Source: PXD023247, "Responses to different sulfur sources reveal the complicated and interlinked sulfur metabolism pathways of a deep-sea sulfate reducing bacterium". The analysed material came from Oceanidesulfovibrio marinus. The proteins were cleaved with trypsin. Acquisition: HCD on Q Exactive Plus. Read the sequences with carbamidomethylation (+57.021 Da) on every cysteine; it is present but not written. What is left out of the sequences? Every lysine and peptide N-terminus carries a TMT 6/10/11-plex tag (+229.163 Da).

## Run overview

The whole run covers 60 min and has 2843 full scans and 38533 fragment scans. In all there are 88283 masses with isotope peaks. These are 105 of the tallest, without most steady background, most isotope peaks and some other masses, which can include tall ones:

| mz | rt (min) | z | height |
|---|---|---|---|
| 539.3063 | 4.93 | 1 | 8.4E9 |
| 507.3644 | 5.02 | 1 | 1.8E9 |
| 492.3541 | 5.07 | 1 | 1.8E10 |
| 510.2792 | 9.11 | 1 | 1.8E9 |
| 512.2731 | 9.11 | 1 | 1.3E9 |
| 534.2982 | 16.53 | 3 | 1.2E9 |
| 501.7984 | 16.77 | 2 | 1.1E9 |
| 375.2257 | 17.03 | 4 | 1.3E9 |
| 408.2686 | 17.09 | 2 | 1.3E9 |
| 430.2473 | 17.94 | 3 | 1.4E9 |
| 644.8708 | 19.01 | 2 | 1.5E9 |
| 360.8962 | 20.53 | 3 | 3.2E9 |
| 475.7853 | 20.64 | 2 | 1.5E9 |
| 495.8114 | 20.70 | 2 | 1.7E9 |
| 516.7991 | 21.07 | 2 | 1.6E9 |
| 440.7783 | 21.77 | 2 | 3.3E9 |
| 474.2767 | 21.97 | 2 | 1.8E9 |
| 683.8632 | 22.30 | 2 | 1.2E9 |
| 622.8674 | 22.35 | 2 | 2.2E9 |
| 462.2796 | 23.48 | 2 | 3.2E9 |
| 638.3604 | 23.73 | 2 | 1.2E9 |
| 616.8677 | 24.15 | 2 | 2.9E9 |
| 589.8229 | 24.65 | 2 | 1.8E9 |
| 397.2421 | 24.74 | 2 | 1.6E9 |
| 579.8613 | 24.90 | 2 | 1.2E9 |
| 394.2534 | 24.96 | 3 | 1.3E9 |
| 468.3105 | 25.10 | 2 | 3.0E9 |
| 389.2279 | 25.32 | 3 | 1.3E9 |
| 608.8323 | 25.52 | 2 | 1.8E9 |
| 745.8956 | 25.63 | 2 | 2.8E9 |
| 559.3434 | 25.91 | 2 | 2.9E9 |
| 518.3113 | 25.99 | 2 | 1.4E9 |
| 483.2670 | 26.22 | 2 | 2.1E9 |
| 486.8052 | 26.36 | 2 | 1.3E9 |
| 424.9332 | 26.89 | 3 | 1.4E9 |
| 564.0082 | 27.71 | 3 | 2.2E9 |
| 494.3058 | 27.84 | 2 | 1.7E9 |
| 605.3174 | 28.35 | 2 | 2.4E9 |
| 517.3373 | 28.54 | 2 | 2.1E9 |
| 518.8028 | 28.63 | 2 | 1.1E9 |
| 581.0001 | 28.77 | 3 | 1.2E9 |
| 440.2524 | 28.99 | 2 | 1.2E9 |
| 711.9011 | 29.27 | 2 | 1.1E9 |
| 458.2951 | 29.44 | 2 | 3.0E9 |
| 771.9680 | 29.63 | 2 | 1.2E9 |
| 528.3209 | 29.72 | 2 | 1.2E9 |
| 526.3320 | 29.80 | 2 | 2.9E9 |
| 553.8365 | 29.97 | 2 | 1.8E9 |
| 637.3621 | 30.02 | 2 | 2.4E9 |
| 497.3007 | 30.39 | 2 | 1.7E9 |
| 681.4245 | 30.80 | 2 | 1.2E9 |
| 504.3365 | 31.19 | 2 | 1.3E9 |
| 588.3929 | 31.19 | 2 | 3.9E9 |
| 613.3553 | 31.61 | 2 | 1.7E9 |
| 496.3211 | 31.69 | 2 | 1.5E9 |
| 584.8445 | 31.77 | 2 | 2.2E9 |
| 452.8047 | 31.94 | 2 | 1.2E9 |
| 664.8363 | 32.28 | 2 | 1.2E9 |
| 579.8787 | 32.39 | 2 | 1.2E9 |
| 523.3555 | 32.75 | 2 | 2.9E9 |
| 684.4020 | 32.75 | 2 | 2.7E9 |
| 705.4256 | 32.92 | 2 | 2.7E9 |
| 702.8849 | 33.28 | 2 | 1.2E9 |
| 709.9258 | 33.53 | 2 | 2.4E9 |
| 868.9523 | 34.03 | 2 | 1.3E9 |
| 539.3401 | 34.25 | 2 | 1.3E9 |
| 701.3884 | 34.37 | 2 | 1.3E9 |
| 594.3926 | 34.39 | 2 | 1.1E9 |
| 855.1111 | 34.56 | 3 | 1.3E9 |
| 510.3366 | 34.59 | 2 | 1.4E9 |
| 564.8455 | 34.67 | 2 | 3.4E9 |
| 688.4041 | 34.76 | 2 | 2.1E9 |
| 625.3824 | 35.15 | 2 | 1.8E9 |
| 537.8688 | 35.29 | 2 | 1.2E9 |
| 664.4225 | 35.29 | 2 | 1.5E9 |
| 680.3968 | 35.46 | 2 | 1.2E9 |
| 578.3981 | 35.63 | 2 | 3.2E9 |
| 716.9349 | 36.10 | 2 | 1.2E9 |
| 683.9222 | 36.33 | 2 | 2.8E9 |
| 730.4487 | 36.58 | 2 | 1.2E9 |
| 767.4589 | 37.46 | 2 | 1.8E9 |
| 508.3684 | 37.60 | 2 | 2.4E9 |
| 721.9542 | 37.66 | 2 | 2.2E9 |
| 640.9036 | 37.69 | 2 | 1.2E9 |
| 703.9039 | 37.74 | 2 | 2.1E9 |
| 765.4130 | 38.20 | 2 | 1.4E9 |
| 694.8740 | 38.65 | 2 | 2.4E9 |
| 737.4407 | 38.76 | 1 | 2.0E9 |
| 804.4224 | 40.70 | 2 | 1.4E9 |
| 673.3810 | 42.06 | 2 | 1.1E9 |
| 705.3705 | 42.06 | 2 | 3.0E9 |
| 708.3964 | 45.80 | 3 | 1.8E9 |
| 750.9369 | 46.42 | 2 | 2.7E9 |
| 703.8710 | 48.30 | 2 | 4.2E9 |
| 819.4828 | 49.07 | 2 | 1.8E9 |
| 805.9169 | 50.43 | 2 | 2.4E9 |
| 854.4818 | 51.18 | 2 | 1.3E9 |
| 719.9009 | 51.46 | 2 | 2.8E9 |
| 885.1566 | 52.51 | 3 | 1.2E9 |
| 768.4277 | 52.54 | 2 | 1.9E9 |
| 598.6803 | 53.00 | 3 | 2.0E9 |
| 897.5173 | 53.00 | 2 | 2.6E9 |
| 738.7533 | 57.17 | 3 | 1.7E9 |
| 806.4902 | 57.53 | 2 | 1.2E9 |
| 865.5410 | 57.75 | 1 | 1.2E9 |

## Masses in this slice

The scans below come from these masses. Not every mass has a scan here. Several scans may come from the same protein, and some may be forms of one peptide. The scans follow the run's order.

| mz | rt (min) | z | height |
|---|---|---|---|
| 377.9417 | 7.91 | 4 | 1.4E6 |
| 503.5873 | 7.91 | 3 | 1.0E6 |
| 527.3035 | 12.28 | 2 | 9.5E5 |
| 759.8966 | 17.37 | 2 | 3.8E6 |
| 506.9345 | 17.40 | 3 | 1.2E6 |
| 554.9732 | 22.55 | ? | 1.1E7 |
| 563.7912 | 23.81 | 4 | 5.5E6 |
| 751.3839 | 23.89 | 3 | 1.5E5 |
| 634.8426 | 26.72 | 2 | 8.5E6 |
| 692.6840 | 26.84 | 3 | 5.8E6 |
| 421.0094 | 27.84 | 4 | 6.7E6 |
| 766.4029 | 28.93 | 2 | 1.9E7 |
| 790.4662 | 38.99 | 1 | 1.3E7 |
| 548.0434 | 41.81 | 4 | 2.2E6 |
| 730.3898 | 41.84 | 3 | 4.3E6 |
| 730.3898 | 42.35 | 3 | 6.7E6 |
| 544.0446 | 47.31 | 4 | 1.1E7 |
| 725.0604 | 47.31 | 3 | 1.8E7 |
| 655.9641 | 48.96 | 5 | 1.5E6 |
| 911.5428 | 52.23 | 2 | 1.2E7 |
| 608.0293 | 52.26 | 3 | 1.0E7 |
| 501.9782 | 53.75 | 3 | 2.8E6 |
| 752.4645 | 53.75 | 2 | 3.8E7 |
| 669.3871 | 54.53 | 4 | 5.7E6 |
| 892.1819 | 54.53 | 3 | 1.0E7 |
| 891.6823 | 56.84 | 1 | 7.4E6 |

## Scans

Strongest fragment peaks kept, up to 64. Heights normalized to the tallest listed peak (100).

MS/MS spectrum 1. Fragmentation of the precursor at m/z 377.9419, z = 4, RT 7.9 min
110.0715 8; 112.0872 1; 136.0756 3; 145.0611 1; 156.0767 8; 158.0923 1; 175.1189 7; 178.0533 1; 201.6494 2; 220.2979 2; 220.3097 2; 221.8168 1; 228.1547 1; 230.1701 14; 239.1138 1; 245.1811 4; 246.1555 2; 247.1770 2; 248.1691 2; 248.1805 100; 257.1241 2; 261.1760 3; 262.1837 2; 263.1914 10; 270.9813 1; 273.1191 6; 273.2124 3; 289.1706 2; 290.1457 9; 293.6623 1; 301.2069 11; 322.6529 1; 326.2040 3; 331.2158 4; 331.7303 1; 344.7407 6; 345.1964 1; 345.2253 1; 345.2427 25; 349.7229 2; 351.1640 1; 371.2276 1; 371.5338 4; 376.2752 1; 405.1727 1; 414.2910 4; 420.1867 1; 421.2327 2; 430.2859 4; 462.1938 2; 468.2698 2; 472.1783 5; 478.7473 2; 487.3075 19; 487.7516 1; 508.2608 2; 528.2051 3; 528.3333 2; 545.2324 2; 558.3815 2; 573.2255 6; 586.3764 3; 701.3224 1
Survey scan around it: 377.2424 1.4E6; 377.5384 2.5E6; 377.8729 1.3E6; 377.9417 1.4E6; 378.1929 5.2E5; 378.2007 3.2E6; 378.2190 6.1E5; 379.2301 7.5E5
Fragment matches:
ion	m/z
immonium H	110.0715
immonium Y	136.0756
y1+	156.0767
cleaved tag	230.1701
y2-H2O+	239.1138
y2+	257.1241
a1+	273.2124
b1+	301.2069
b2+	414.2910
y3+	420.1867
b3+	528.3333
Best hit: ALNEGHTHYTH, more likely than not, 70%
Protein: Aminotransferase (E8L03_06035, A0ABX6NFI9), if the peptide is right

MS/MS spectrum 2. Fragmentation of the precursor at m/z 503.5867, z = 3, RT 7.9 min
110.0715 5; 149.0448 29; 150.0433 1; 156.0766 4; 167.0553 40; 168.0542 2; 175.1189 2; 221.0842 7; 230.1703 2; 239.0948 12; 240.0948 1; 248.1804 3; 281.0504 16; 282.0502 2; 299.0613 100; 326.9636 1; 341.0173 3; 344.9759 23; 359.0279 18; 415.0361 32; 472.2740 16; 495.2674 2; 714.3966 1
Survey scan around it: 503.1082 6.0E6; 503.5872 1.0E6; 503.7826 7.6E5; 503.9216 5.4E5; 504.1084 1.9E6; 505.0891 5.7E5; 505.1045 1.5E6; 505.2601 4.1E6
Fragment matches:
ion	m/z
immonium H	110.0715
y1+	156.0766
cleaved tag	230.1703
b5+	714.3966
Best hit: ALNEGHTHYTH, about even, 60%
Protein: Aminotransferase (E8L03_06035, A0ABX6NFI9), if the peptide is right

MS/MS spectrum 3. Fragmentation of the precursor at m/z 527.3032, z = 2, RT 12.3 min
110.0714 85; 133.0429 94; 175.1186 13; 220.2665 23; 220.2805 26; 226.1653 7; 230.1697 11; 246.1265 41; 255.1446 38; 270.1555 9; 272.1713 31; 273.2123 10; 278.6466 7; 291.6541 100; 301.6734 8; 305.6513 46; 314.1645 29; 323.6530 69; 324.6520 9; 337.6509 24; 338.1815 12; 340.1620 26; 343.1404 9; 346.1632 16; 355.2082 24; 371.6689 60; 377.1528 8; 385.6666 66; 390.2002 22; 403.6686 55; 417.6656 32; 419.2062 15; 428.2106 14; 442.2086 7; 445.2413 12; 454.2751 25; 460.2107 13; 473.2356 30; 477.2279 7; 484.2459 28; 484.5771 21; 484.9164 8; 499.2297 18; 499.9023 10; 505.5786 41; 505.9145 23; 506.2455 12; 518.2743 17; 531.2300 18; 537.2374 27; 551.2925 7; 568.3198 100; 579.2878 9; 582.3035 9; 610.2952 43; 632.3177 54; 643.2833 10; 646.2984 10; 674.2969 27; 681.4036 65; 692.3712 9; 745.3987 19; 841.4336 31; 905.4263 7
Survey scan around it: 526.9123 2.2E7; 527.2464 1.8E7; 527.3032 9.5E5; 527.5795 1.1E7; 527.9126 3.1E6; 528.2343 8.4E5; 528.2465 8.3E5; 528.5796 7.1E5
Fragment matches: -
Best hit: no reliable match
Seems to contain ions of: CM[Oxidation]HCINVM[Oxidation]PR, 3+, precursor 526.91. Ions: y1+ 175.1186, y2+ 272.1713, y3+ 419.2062, y4+ 518.2743, b2+ 537.2374, y5+ 632.3177, b3+ 674.2969, y6+ 745.3987

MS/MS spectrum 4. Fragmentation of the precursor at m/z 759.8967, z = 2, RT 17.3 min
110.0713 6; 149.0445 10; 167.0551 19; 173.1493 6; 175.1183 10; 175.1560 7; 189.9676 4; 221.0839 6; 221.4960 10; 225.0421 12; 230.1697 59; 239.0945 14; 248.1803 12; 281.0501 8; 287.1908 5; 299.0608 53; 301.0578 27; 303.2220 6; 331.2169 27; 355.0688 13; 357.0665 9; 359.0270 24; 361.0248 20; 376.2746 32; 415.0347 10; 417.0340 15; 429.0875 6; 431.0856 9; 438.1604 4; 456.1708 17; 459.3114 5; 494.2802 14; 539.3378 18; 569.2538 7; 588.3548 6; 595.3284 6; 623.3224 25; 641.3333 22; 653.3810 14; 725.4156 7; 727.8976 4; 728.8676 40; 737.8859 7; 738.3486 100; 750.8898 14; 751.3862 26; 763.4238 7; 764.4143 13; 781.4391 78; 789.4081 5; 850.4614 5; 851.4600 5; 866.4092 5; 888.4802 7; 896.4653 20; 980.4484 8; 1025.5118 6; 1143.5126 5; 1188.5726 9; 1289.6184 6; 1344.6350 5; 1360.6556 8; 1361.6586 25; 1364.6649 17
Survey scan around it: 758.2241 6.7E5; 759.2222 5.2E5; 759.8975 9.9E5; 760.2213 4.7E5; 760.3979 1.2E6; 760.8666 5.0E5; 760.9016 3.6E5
Fragment matches:
ion	m/z
cleaved tag	230.1697
a1+	303.2220
b1+	331.2169
y1+	376.2746
b2+	494.2802
y2+	539.3378
a3+	595.3284
b3+	623.3224
y3+	653.3810
b4+	738.3486
parent-H2O++	750.8898
parent-NH3++	751.3862
y4-H2O+	763.4238
y4-NH3+	764.4143
y4+	781.4391
b5+	866.4092
y5+	896.4653
b6+	980.4484
y6+	1025.5118
b7+	1143.5126
y7+	1188.5726
Best hit: TYEN[Deamidated]QNYK, almost certain, 99%
Protein: Linear amide C-N hydrolase (E8L03_12800, A0ABX6NGQ9)

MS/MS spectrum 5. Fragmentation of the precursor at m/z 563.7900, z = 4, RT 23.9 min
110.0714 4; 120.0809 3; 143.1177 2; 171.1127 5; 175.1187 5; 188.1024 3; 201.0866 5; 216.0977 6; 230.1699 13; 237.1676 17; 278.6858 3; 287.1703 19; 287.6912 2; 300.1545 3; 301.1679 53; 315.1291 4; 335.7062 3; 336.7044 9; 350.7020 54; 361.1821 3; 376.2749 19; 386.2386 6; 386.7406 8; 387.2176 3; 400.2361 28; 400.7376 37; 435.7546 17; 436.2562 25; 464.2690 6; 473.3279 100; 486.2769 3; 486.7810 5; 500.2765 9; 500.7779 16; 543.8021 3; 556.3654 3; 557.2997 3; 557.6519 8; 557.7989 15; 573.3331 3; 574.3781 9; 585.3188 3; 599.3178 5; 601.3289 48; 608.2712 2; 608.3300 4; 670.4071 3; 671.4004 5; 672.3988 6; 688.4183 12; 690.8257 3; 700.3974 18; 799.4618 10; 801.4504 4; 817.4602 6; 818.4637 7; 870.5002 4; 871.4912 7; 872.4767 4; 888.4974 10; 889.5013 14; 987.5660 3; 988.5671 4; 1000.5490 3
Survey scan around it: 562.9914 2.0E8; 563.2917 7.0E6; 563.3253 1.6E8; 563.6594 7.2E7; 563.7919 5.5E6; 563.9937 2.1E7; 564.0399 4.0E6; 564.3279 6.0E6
Fragment matches:
ion	m/z
immonium H	110.0714
immonium F	120.0809
cleaved tag	230.1699
y1+	376.2749
y5++	387.2176
b8-H2O++	608.2712
b9++	690.8257
Best hit: RHDETDYSFVPNADK, about even, 60%
Protein: TrkA family potassium uptake protein (DQK91_08465, A0A6P1ZL08), if the peptide is right

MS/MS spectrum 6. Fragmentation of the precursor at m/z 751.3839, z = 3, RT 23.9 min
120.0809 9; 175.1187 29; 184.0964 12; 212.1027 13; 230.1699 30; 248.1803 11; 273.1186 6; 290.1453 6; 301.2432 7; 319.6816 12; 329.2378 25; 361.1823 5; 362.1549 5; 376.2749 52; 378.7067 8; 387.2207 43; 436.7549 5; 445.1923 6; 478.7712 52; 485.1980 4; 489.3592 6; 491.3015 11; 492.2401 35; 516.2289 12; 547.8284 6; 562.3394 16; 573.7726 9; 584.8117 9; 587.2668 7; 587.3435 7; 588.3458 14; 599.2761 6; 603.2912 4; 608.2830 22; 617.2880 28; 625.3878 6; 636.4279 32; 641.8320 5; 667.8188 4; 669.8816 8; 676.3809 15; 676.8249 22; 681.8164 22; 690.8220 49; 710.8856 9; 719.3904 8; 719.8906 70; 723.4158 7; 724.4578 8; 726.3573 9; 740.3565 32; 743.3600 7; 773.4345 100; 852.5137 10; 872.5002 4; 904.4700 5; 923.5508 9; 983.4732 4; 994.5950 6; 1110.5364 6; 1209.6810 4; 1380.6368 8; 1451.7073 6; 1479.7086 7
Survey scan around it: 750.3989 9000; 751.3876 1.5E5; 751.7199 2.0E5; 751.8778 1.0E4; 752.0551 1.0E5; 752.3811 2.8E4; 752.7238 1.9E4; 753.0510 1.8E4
Fragment matches:
ion	m/z
immonium F	120.0809
internal PN	212.1027
cleaved tag	230.1699
b3++	319.6816
y1+	376.2749
y5-NH3++	378.7067
y5++	387.2207
y6++	436.7549
y2+	491.3015
b6++	492.2401
y3+	562.3394
b7++	573.7726
b8-H2O++	608.2830
b8++	617.2880
y4+	676.3809
b9-H2O++	681.8164
b9++	690.8220
b10++	740.3565
y5+	773.4345
y6+	872.5002
b6+	983.4732
b9+	1380.6368
a10+	1451.7073
b10+	1479.7086
Best hit: RHDETDYSFVPNADK, almost certain, 99%
Protein: TrkA family potassium uptake protein (DQK91_08465, A0A6P1ZL08)

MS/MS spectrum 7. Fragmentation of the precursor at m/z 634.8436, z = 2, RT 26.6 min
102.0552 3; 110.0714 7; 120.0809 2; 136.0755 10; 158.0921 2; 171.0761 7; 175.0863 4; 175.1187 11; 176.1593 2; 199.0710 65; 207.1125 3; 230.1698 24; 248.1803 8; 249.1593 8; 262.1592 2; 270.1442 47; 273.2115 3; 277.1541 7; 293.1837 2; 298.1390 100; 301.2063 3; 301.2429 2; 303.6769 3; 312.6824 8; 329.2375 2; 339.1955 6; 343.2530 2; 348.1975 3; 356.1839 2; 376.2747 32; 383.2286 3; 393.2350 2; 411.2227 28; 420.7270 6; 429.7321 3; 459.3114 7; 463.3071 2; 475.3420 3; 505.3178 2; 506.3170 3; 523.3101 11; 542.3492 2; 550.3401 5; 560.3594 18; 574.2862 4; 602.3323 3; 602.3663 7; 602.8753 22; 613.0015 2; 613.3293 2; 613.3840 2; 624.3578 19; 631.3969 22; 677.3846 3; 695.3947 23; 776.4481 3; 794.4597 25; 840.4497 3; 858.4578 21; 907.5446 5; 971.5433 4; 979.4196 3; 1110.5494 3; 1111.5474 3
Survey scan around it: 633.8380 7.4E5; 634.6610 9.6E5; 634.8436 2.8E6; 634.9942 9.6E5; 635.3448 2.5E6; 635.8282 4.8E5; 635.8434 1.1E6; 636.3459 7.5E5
Fragment matches: -
Best hit: not identified

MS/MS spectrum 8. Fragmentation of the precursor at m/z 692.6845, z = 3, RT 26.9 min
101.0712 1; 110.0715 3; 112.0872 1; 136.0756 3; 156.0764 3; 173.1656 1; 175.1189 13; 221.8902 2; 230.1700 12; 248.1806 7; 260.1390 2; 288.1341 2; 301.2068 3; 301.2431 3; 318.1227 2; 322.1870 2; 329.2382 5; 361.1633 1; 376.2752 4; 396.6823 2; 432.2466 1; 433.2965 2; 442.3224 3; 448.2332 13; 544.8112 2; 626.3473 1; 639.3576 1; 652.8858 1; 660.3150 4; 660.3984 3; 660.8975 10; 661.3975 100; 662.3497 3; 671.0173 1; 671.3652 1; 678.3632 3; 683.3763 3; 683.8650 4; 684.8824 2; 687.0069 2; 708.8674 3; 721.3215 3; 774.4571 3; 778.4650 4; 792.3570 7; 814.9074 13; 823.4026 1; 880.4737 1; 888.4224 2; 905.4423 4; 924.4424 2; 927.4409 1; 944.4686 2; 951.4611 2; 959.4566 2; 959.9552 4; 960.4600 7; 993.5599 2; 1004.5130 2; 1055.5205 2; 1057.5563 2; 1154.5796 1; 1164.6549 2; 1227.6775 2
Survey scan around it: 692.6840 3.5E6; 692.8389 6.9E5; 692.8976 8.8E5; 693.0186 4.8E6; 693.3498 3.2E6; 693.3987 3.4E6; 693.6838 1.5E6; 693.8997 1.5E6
Fragment matches:
ion	m/z
immonium Q	101.0712
immonium R-NH3	112.0872
y1+	175.1189
cleaved tag	230.1700
b1+	301.2068
y2-NH3+	318.1227
b2+	432.2466
y3+	448.2332
y5+	660.3150
y11++	678.3632
parent-NH3+++	687.0069
b10++	708.8674
b4+	721.3215
b5+	792.3570
b12++	814.9074
y14++	888.4224
b6+	905.4423
y7-NH3+	927.4409
y7+	944.4686
b14++	951.4611
b7+	1004.5130
y9-NH3+	1154.5796
Best hit: AMCEAIVQQRPDICR, almost certain, 99%
Protein: Cysteine rich repeat-containing protein (E8L03_01850, A0ABX6NAY2)

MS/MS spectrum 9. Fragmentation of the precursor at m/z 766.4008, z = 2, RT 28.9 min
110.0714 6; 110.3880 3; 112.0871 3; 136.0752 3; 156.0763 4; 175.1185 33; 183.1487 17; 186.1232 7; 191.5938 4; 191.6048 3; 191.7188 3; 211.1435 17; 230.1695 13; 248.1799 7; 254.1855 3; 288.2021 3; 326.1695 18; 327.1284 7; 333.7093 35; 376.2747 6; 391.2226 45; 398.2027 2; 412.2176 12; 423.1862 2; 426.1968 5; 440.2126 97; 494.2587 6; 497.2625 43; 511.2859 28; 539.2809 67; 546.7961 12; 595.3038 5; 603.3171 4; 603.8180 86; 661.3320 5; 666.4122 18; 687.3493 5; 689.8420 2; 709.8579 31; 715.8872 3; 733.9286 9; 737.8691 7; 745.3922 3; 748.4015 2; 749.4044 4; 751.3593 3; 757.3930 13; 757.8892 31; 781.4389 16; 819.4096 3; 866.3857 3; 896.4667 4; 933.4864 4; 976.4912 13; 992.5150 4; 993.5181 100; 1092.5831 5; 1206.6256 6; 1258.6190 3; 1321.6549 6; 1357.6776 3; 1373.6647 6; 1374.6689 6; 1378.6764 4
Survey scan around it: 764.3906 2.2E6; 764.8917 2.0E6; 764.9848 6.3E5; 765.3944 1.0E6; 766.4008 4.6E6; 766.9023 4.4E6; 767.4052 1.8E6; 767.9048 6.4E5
Fragment matches: -
Best hit: unknown

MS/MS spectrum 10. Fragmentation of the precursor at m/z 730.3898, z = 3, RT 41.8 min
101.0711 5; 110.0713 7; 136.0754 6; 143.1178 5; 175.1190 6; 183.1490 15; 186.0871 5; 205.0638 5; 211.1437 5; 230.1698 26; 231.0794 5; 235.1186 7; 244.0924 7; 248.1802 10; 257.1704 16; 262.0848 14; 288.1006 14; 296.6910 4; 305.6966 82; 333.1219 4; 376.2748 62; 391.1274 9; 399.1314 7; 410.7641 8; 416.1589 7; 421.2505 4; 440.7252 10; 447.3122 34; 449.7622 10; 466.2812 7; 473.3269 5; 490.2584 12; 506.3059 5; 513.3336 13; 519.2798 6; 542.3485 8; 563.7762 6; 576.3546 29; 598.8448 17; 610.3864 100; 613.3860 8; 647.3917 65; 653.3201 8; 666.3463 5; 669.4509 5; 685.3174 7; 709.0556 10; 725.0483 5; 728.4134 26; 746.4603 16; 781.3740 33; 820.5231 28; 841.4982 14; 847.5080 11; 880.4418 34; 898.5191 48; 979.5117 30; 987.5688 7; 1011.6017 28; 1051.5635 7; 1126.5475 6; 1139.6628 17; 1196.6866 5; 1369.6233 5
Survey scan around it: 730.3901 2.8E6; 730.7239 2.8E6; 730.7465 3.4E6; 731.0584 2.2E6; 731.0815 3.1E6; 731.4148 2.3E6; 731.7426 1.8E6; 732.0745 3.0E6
Fragment matches:
ion	m/z
immonium H	110.0713
internal PI-CO	183.1490
internal PI	211.1437
cleaved tag	230.1698
internal PH	235.1186
internal NE	244.0924
y2++	257.1704
internal M[Oxidation]N	262.0848
y3++	305.6966
y1+	376.2748
internal M[Oxidation]NE	391.1274
y5++	410.7641
y6-H2O++	466.2812
y2+	513.3336
b3+	519.2798
y3+	610.3864
b4+	666.3463
parent-CH4SO+++	709.0556
b5+	781.3740
y5+	820.5231
b6+	880.4418
b7+	979.5117
b8+	1126.5475
b10+	1369.6233
Best hit: MSAFDVVM[Oxidation]NEPIPHK, almost certain, 99%
Protein: Phosphoribosylaminoimidazole-succinocarboxamide synthase (purC, A0ABX6NNK1)
Another precursor seems to contribute: QALADLGIQGM[Oxidation]TVAEAK, 3+, precursor 730.75. Ions: y2+ 447.3122, b3+ 542.3485, y3+ 576.3546, b4+ 613.3860, y4+ 647.3917, b5+ 728.4134, y5+ 746.4603, b6+ 841.4982, y6+ 847.5080, b7+ 898.5191, b8+ 1011.6017, y8+ 1051.5635, b9+ 1139.6628, b10+ 1196.6866

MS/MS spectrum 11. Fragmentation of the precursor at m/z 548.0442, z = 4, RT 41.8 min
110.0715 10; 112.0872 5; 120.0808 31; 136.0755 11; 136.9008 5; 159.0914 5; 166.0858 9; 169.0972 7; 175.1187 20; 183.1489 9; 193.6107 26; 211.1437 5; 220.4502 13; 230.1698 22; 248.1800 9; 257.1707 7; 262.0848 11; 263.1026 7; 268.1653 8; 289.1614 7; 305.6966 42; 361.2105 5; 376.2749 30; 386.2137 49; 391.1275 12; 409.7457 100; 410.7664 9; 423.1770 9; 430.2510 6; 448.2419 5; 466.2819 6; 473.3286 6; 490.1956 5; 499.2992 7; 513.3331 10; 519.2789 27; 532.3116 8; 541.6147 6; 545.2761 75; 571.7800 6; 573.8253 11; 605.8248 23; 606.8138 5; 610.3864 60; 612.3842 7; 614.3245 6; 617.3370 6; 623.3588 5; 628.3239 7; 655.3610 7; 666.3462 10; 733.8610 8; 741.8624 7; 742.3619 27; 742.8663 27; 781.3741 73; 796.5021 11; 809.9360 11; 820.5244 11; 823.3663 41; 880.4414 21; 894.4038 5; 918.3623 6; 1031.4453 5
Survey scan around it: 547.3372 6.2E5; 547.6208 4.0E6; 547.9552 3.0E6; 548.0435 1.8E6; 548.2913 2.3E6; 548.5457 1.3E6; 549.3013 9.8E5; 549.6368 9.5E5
The same neutral mass as scan 10, at another charge and at about the same time. Shared peaks include that scan's b6+, y1+, y2+, y2++, y3+, y3++, y5+ and y5++.
Fragment matches:
ion	m/z
immonium H	110.0715
immonium F	120.0808
cleaved tag	230.1698
y2++	257.1707
y3++	305.6966
b1+	361.2105
y1+	376.2749
internal M[Oxidation]NE	391.1275
y5++	410.7664
b2+	448.2419
y6-H2O++	466.2819
internal VM[Oxidation]NE	490.1956
y2+	513.3331
b3+	519.2789
y7++	532.3116
y8-CH4SO++	573.8253
y8++	605.8248
y3+	610.3864
y9-CH4SO++	623.3588
y9++	655.3610
b4+	666.3462
b5+	781.3741
y5+	820.5244
b6+	880.4414
Best hit: MSAFDVVM[Oxidation]NEPIPHK, almost certain, 99%
Protein: Phosphoribosylaminoimidazole-succinocarboxamide synthase (purC, A0ABX6NNK1)

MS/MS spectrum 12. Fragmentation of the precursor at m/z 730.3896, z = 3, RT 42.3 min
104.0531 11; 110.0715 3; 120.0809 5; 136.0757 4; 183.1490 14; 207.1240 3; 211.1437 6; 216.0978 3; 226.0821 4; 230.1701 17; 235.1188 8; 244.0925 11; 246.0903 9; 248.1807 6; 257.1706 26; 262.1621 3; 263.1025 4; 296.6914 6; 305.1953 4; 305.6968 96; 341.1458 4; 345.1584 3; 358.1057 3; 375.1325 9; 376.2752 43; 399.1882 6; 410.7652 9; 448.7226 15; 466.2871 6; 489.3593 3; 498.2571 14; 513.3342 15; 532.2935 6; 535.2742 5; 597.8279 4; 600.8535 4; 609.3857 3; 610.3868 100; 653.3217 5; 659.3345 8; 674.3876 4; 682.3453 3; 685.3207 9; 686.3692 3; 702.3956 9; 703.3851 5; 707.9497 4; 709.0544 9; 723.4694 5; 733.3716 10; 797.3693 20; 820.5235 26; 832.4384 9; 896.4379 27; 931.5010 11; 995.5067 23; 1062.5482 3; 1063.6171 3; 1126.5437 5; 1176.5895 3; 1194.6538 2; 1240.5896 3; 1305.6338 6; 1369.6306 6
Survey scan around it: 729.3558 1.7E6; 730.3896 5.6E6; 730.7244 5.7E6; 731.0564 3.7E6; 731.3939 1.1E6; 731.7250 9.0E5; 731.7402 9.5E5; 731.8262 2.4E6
Same precursor as scan 10. A modification may sit on another residue here, which would move the fragments between the two sites. Shared peaks include scan 10's b10+, y1+, y2+, y2++, y3+, y3++, y5+ and y5++.
Fragment matches:
ion	m/z
immonium M	104.0531
immonium H	110.0715
immonium F	120.0809
internal PI-CO	183.1490
internal PH-CO	207.1240
internal PI	211.1437
internal NE-CO	216.0978
internal NE-H2O	226.0821
cleaved tag	230.1701
internal PH	235.1188
internal NE	244.0925
internal MN	246.0903
y2++	257.1706
internal FD	263.1025
y3++	305.6968
internal NEP	341.1458
internal VMN	345.1584
internal MNE	375.1325
y1+	376.2752
y5++	410.7652
y2+	513.3342
b3+	535.2742
y8++	597.8279
y3+	610.3868
b4+	682.3453
parent-CH4SO+++	709.0544
y4+	723.4694
b5-CH4SO+	733.3716
b5+	797.3693
y5+	820.5235
b6-CH4SO+	832.4384
b6+	896.4379
b7+	995.5067
b8-CH4SO+	1062.5482
y7+	1063.6171
b8+	1126.5437
b9-CH4SO+	1176.5895
y8+	1194.6538
b9+	1240.5896
b10-CH4SO+	1305.6338
b10+	1369.6306
Best hit: M[Oxidation]SAFDVVMNEPIPHK, almost certain, 99%
Protein: Phosphoribosylaminoimidazole-succinocarboxamide synthase (purC, A0ABX6NNK1)

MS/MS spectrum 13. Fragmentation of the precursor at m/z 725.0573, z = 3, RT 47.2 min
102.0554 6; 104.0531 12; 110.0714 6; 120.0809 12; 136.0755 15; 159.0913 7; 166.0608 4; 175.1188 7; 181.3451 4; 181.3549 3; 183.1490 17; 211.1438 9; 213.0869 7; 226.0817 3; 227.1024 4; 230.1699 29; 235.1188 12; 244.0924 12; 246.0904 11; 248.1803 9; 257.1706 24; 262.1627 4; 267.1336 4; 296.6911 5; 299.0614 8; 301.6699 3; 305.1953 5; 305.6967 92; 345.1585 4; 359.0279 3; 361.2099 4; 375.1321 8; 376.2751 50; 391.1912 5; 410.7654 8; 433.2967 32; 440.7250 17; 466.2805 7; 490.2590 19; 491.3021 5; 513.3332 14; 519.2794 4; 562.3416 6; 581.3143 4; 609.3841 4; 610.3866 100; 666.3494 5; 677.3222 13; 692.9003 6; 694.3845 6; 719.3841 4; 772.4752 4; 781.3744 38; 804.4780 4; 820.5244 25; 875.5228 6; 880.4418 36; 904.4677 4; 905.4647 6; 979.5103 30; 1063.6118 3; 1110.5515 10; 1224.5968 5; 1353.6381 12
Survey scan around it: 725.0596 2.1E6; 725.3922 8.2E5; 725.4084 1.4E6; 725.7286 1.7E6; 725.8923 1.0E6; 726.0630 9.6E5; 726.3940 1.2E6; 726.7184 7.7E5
Against scan 12, the neutral mass is about 16.00 Da lighter. The peaks in common include that scan's y1+, y2+, y2++, y3+, y3++, y5+, y5++ and y7+. Moved by the same mass: that scan's b3+ to 519.2794, b4+ to 666.3494, b5+ to 781.3744, b6+ to 880.4418, b7+ to 979.5103.
Fragment matches:
ion	m/z
immonium E	102.0554
immonium M	104.0531
immonium H	110.0714
immonium F	120.0809
internal PI-CO	183.1490
internal PI	211.1438
internal NE-H2O	226.0817
internal EP	227.1024
cleaved tag	230.1699
internal PH	235.1188
internal NE	244.0924
internal MN	246.0904
y2++	257.1706
y3++	305.6967
internal VMN	345.1585
b1+	361.2099
internal MNE	375.1321
y1+	376.2751
y5++	410.7654
y6-H2O++	466.2805
y2+	513.3332
b3+	519.2794
y3+	610.3866
b4+	666.3494
parent-NH3+++	719.3841
b5+	781.3744
y5+	820.5244
b6+	880.4418
b7+	979.5103
y7+	1063.6118
b8+	1110.5515
b9+	1224.5968
b10+	1353.6381
Best hit: MSAFDVVMNEPIPHK, almost certain, 99%
Protein: Phosphoribosylaminoimidazole-succinocarboxamide synthase (purC, A0ABX6NNK1)

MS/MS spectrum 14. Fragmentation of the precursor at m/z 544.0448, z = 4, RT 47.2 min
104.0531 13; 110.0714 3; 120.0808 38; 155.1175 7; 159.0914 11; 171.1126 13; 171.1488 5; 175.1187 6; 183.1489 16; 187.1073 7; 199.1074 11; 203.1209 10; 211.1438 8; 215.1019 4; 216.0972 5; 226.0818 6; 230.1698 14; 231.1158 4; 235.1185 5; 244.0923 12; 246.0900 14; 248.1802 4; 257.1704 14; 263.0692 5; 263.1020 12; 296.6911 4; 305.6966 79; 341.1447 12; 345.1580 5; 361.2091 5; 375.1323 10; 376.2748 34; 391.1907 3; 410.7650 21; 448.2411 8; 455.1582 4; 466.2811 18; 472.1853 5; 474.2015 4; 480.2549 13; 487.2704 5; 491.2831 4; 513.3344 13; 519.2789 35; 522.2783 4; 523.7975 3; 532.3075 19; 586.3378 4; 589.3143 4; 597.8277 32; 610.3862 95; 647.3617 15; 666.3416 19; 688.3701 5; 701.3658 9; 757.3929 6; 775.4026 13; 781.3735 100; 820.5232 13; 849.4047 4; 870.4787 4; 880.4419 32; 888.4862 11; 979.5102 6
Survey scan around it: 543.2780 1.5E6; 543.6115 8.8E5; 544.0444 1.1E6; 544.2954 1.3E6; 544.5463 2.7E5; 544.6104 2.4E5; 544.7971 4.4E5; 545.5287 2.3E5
The same neutral mass as scan 13, in a different charge state and at about the same time. Shared peaks include that scan's b7+, y1+, y2+, y2++, y3+, y3++, y5+ and y5++.
Fragment matches:
ion	m/z
immonium M	104.0531
immonium H	110.0714
immonium F	120.0808
internal PI-CO	183.1489
internal DV-CO	187.1073
internal VM-CO	203.1209
internal PI	211.1438
internal DV	215.1019
internal NE-CO	216.0972
internal NE-H2O	226.0818
cleaved tag	230.1698
internal VM	231.1158
internal PH	235.1185
internal NE	244.0923
internal MN	246.0900
y2++	257.1704
internal FD	263.1020
y3++	305.6966
internal NEP	341.1447
internal VMN	345.1580
b1+	361.2091
internal MNE	375.1323
y1+	376.2748
y5++	410.7650
b2+	448.2411
y6-H2O++	466.2811
internal MNEP	472.1853
internal VMNE	474.2015
a3+	491.2831
y2+	513.3344
b3+	519.2789
y7-NH3++	523.7975
y7++	532.3075
y8-NH3++	589.3143
y8++	597.8277
y3+	610.3862
y9++	647.3617
b4+	666.3416
b5+	781.3735
y5+	820.5232
b6+	880.4419
b7+	979.5102
Best hit: MSAFDVVMNEPIPHK, almost certain, 99%
Protein: Phosphoribosylaminoimidazole-succinocarboxamide synthase (purC, A0ABX6NNK1)
Another precursor seems to contribute: EAGVDM[Oxidation]LWGTFR, 3+, precursor 542.94. Ions: y1+ 175.1187, y4+ 480.2549, b3+ 487.2704, b4+ 586.3378, b5+ 701.3658

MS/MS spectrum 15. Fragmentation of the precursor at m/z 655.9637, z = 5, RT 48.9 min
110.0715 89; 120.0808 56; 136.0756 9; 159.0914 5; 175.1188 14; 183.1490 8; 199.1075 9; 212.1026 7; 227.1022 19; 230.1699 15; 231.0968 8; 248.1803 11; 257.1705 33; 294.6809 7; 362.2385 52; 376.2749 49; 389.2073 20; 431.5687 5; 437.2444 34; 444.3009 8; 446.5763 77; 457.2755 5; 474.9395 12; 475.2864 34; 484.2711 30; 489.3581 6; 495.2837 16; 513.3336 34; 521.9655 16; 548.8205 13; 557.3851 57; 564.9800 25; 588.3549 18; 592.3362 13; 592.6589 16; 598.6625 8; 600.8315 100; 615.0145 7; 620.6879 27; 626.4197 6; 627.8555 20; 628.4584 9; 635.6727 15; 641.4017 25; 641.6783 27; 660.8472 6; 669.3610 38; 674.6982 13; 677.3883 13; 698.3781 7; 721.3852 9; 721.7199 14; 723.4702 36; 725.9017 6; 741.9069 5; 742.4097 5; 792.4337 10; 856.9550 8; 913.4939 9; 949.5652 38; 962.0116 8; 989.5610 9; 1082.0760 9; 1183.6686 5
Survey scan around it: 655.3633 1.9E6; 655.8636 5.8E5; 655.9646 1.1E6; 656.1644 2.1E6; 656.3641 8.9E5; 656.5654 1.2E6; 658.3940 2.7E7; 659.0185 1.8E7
Fragment matches:
ion	m/z
immonium H	110.0715
immonium F	120.0808
internal PE-CO	199.1075
internal PN	212.1026
internal PE	227.1022
cleaved tag	230.1699
internal ET	231.0968
y2++	257.1705
y4++	362.2385
y1+	376.2749
b4++	389.2073
b9+++	446.5763
y6++	475.2864
b10+++	484.2711
b6++	495.2837
y2+	513.3336
b11+++	521.9655
y7++	548.8205
b12+++	564.9800
y8++	592.3362
b13+++	598.6625
b8++	600.8315
y3+	626.4197
y9++	627.8555
b14+++	641.6783
b9-NH3++	660.8472
b9++	669.3610
b15+++	674.6982
y10++	677.3883
b16+++	698.3781
y4+	723.4702
b10++	725.9017
y11++	741.9069
y11++ isotope	742.4097
y12++	792.4337
y13++	856.9550
y14++	913.4939
y6+	949.5652
b14++	962.0116
b6+	989.5610
b17-NH3++	1082.0760
y8+	1183.6686
Best hit: RFEDIVPNHLLETEVASFPEPLHK, almost certain, 99%
Protein: Phosphoribosylaminoimidazole-succinocarboxamide synthase (purC, A0ABX6NNK1)

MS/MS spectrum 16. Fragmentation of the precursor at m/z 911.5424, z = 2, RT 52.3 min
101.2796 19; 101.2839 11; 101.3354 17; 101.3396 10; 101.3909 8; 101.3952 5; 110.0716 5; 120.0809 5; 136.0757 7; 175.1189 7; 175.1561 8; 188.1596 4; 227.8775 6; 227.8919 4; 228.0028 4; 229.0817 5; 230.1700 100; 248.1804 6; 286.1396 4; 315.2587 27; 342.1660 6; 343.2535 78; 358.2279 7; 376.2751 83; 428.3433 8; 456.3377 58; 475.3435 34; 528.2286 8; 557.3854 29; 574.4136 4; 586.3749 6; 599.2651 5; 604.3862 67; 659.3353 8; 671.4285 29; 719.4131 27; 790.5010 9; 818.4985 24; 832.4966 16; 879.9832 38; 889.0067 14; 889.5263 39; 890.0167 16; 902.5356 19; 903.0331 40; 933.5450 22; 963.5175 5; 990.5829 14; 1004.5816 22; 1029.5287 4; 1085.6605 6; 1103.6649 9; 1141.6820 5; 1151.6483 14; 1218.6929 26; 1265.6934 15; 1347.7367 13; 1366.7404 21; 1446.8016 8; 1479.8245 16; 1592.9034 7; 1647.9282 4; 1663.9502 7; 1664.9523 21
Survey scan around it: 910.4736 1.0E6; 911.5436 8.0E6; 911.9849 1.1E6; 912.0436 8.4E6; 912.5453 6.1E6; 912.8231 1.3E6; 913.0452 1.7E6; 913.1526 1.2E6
Fragment matches:
ion	m/z
immonium F	120.0809
cleaved tag	230.1700
a1+	315.2587
b1+	343.2535
y1+	376.2751
a2+	428.3433
b2+	456.3377
y2+	475.3435
b3+	557.3854
y3-H2O+	586.3749
y3+	604.3862
b4+	671.4285
y4+	719.4131
a5+	790.5010
b5+	818.4985
y5+	832.4966
b6+	889.5263
parent-H2O++	902.5356
parent-NH3++	903.0331
y6+	933.5450
b7+	990.5829
y7+	1004.5816
b8-H2O+	1085.6605
b8+	1103.6649
y8+	1151.6483
b9+	1218.6929
y9+	1265.6934
b10+	1347.7367
y10+	1366.7404
b11+	1446.8016
y11+	1479.8245
Best hit: LLTNFATIDEVK, almost certain, 99%
Protein: Linear amide C-N hydrolase (E8L03_12800, A0ABX6NGQ9)

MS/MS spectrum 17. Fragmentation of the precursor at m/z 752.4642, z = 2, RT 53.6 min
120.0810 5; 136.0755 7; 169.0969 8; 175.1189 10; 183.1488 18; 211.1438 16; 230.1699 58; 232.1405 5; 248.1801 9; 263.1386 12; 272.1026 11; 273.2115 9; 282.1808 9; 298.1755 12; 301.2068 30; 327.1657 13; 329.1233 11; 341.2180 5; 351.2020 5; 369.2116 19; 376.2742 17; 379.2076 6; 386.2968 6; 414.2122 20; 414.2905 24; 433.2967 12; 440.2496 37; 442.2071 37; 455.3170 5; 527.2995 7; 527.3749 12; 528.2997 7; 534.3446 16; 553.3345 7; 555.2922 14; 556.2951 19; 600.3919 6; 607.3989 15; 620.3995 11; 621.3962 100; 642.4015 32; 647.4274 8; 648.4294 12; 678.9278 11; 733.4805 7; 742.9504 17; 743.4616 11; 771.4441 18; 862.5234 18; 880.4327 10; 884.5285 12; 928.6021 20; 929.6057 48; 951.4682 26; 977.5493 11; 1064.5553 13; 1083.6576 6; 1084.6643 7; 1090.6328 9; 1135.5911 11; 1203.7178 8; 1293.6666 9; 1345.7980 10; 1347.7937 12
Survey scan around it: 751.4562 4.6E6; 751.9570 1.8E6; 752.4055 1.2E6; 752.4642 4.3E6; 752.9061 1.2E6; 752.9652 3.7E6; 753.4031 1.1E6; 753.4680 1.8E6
Fragment matches:
ion	m/z
immonium F	120.0810
cleaved tag	230.1699
y2+	263.1386
a1+	273.2115
b1+	301.2068
a2+	386.2968
b2+	414.2905
b3+	527.3749
internal EIK	600.3919
y3+	620.3995
b7++	621.3962
b4+	642.4015
y4+	733.4805
parent-H2O++	743.4616
b5+	771.4441
y5+	862.5234
b6+	884.5285
y6+	977.5493
y7+	1090.6328
y8+	1203.7178
Best hit: ALLDEIKPF, almost certain, 99%
Protein: Aminotransferase (E8L03_06035, A0ABX6NFI9)

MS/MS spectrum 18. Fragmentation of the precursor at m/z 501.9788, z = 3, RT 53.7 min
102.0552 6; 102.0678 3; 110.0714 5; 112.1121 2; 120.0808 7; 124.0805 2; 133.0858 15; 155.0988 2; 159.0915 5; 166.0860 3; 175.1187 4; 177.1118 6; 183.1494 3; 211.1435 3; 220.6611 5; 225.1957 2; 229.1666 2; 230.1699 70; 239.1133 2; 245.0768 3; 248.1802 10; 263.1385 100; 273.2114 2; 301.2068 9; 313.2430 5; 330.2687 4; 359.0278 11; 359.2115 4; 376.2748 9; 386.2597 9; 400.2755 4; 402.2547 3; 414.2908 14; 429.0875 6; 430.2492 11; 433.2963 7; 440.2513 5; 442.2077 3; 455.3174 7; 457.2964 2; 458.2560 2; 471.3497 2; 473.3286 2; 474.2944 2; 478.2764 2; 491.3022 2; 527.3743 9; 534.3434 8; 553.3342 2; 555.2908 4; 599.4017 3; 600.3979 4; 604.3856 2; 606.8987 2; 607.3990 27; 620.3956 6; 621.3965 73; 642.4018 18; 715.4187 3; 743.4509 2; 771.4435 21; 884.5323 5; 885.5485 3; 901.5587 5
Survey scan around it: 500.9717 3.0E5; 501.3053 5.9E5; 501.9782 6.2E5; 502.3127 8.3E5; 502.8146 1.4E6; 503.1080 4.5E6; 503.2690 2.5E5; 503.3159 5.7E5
Same neutral mass as scan 17, at another charge and at about the same time. Shared peaks include scan 17's b2+, b3+, b4+, b5+, b6+, b7++, y2+ and y3+.
Fragment matches:
ion	m/z
immonium E	102.0552
immonium F	120.0808
y1+	166.0860
cleaved tag	230.1699
internal DE	245.0768
y2+	263.1385
a1+	273.2114
b1+	301.2068
b2+	414.2908
internal KP	455.3174
internal IK	471.3497
b3+	527.3743
y3+	620.3956
b7++	621.3965
b4+	642.4018
internal DEIK	715.4187
a5+	743.4509
b5+	771.4435
b6+	884.5323
Best hit: ALLDEIKPF, almost certain, 99%
Protein: Aminotransferase (E8L03_06035, A0ABX6NFI9)

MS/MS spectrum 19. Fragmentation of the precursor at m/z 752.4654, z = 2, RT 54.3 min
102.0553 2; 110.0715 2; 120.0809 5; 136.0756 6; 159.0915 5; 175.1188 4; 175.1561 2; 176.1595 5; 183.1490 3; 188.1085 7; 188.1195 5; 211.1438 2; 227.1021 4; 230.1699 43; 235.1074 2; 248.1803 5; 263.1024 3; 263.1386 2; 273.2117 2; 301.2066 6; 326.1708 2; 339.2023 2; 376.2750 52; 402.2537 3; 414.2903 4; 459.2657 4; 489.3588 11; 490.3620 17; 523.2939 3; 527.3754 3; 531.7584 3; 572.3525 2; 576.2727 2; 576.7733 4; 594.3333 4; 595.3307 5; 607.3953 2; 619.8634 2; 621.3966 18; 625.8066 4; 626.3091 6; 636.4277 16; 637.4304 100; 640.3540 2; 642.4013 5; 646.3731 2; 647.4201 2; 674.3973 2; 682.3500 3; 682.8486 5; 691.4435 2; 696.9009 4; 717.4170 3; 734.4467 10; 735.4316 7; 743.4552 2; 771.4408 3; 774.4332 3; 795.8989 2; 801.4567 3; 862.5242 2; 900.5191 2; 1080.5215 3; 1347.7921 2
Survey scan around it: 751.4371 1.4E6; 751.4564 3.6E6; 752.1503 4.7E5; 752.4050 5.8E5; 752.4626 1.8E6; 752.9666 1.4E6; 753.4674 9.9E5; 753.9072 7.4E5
Same neutral mass as scan 18, at another charge. Shared peaks include that scan's b1+, b2+, b3+, b4+, b5+, b7++ and y2+.
Fragment matches:
ion	m/z
immonium E	102.0553
immonium F	120.0809
cleaved tag	230.1699
y2+	263.1386
a1+	273.2117
b1+	301.2066
b2+	414.2903
b3+	527.3754
b7++	621.3966
b4+	642.4013
parent-H2O++	743.4552
b5+	771.4408
y5+	862.5242
Best hit: ALLDEIKPF, more likely than not, 70%
Protein: Aminotransferase (E8L03_06035, A0ABX6NFI9), if the peptide is right

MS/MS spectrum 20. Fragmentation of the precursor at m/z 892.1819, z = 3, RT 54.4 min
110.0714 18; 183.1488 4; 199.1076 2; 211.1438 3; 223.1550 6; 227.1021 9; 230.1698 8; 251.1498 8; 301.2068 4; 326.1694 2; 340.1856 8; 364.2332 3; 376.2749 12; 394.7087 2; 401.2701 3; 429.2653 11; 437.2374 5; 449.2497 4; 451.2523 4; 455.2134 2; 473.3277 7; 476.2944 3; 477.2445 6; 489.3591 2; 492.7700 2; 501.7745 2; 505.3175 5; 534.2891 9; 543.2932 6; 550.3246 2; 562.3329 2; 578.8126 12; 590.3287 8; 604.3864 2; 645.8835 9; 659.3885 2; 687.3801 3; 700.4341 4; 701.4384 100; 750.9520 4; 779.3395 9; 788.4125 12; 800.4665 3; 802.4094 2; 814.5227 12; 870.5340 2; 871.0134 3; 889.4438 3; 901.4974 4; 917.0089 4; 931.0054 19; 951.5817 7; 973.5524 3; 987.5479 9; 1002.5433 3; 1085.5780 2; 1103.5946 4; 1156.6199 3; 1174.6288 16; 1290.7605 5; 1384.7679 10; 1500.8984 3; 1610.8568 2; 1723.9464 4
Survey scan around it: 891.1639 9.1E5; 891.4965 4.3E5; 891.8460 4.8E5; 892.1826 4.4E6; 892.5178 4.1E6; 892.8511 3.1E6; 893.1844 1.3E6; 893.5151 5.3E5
Fragment matches:
ion	m/z
immonium H	110.0714
internal PL-CO	183.1488
internal PE-CO	199.1076
internal PL	211.1438
internal LH-CO	223.1550
internal PE	227.1021
cleaved tag	230.1698
internal LH	251.1498
b1+	301.2068
internal PVE	326.1694
internal LPE	340.1856
internal LHI	364.2332
y1+	376.2749
a2+	401.2701
b2+	429.2653
internal PLPE	437.2374
y6++	476.2944
internal PELH	477.2445
y2+	505.3175
internal PLPEL	550.3246
internal PELHI	590.3287
y3+	604.3864
y9++	645.8835
internal PLPELH	687.3801
y4+	701.4384
y11++	750.9520
b5+	788.4125
y5+	814.5227
b6+	901.4974
b15++	931.0054
y6+	951.5817
b16++	987.5479
b7+	1002.5433
b8-H2O+	1085.5780
b8+	1103.5946
b9-H2O+	1156.6199
b9+	1174.6288
y9+	1290.7605
b11+	1384.7679
y11+	1500.8984
b13+	1610.8568
b14+	1723.9464
Best hit: AQPFDITTAPLPELHIPVEK, almost certain, 99%
Protein: ATP-binding protein (DQK91_08425, A0A6P1ZIU0)

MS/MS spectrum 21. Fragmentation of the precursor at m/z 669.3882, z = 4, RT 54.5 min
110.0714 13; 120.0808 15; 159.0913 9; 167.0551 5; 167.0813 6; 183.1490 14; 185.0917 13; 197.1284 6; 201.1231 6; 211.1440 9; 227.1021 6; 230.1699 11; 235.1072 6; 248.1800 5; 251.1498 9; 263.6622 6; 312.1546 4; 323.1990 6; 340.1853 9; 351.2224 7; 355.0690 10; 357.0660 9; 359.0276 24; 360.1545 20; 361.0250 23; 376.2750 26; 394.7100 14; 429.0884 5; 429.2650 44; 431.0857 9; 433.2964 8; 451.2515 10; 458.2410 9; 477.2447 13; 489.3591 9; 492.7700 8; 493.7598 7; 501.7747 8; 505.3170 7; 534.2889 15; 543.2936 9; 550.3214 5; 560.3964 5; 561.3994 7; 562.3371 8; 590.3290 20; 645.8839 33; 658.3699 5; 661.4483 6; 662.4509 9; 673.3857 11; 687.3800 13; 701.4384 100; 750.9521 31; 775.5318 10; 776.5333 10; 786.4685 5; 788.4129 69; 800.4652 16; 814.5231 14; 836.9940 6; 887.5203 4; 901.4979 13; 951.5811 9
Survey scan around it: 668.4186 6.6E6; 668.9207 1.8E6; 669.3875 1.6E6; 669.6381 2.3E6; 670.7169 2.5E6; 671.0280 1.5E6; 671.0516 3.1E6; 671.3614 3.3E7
The same neutral mass as scan 20, in a different charge state and at about the same time. Recurring here: that scan's b6+, y1+, y2+, y4+, y5+, y6+, y9++ and y11++.
Fragment matches:
ion	m/z
immonium H	110.0714
immonium F	120.0808
internal PL-CO	183.1490
internal PV	197.1284
internal PL	211.1440
internal PE	227.1021
cleaved tag	230.1699
internal LH	251.1498
internal LPE	340.1853
y4++	351.2224
internal PFD	360.1545
y1+	376.2750
b2+	429.2650
internal PELH	477.2447
y2+	505.3170
internal PLPEL	550.3214
internal PELHI	590.3290
y9++	645.8839
b4+	673.3857
internal PLPELH	687.3800
y4+	701.4384
y11++	750.9521
y12++	786.4685
b5+	788.4129
y5+	814.5231
y13++	836.9940
y14++	887.5203
b6+	901.4979
y6+	951.5811
Best hit: AQPFDITTAPLPELHIPVEK, almost certain, 99%
Protein: ATP-binding protein (DQK91_08425, A0A6P1ZIU0)

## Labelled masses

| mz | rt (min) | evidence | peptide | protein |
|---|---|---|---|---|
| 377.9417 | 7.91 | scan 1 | ALNEGHTHYTH (uncertain) | Aminotransferase (A0ABX6NFI9), if the peptide is right |
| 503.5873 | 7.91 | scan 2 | ALNEGHTHYTH (uncertain) | Aminotransferase (A0ABX6NFI9), if the peptide is right |
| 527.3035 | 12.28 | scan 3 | not assigned | - |
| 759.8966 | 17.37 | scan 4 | TYEN[Deamidated]QNYK | Linear amide C-N hydrolase (A0ABX6NGQ9) |
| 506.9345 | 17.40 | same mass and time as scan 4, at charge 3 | TYEN[Deamidated]QNYK | Linear amide C-N hydrolase (A0ABX6NGQ9) |
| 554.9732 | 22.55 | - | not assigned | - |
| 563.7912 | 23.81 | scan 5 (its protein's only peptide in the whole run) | RHDETDYSFVPNADK (uncertain) | TrkA family potassium uptake protein (A0A6P1ZL08), if the peptide is right (rests on one peptide) |
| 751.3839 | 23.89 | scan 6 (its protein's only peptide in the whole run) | RHDETDYSFVPNADK | TrkA family potassium uptake protein (A0A6P1ZL08) (rests on one peptide) |
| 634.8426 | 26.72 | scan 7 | not assigned | - |
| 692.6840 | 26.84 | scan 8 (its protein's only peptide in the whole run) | AMCEAIVQQRPDICR | Cysteine rich repeat-containing protein (A0ABX6NAY2) (rests on one peptide) |
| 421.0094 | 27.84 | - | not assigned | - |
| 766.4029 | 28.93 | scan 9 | not assigned | - |
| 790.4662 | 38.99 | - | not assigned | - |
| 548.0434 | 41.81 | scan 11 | MSAFDVVM[Oxidation]NEPIPHK | purC |
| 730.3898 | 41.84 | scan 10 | MSAFDVVM[Oxidation]NEPIPHK | purC |
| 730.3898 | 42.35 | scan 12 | M[Oxidation]SAFDVVMNEPIPHK | purC |
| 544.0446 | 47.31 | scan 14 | MSAFDVVMNEPIPHK | purC |
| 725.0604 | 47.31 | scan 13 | MSAFDVVMNEPIPHK | purC |
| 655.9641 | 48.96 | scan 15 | RFEDIVPNHLLETEVASFPEPLHK | purC |
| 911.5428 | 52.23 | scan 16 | LLTNFATIDEVK | Linear amide C-N hydrolase (A0ABX6NGQ9) |
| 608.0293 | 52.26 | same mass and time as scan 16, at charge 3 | LLTNFATIDEVK | Linear amide C-N hydrolase (A0ABX6NGQ9) |
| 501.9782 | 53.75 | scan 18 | ALLDEIKPF | Aminotransferase (A0ABX6NFI9) |
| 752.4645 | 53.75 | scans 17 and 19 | ALLDEIKPF | Aminotransferase (A0ABX6NFI9) |
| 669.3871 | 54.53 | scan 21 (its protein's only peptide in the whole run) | AQPFDITTAPLPELHIPVEK | ATP-binding protein (A0A6P1ZIU0) (rests on one peptide) |
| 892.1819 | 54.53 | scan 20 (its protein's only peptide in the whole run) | AQPFDITTAPLPELHIPVEK | ATP-binding protein (A0A6P1ZIU0) (rests on one peptide) |
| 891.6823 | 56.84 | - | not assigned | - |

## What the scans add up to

- Scans 4 and 16: 2 peptides of Linear amide C-N hydrolase (E8L03_12800, A0ABX6NGQ9). These scans cover residues 150-161 and 338-345 of its 379 residues.
- Scans 10, 11, 12, 13, 14 and 15: 2 peptides of Phosphoribosylaminoimidazole-succinocarboxamide synthase (purC, A0ABX6NNK1). These scans cover residues 39-53 and 67-90 of its 298 residues.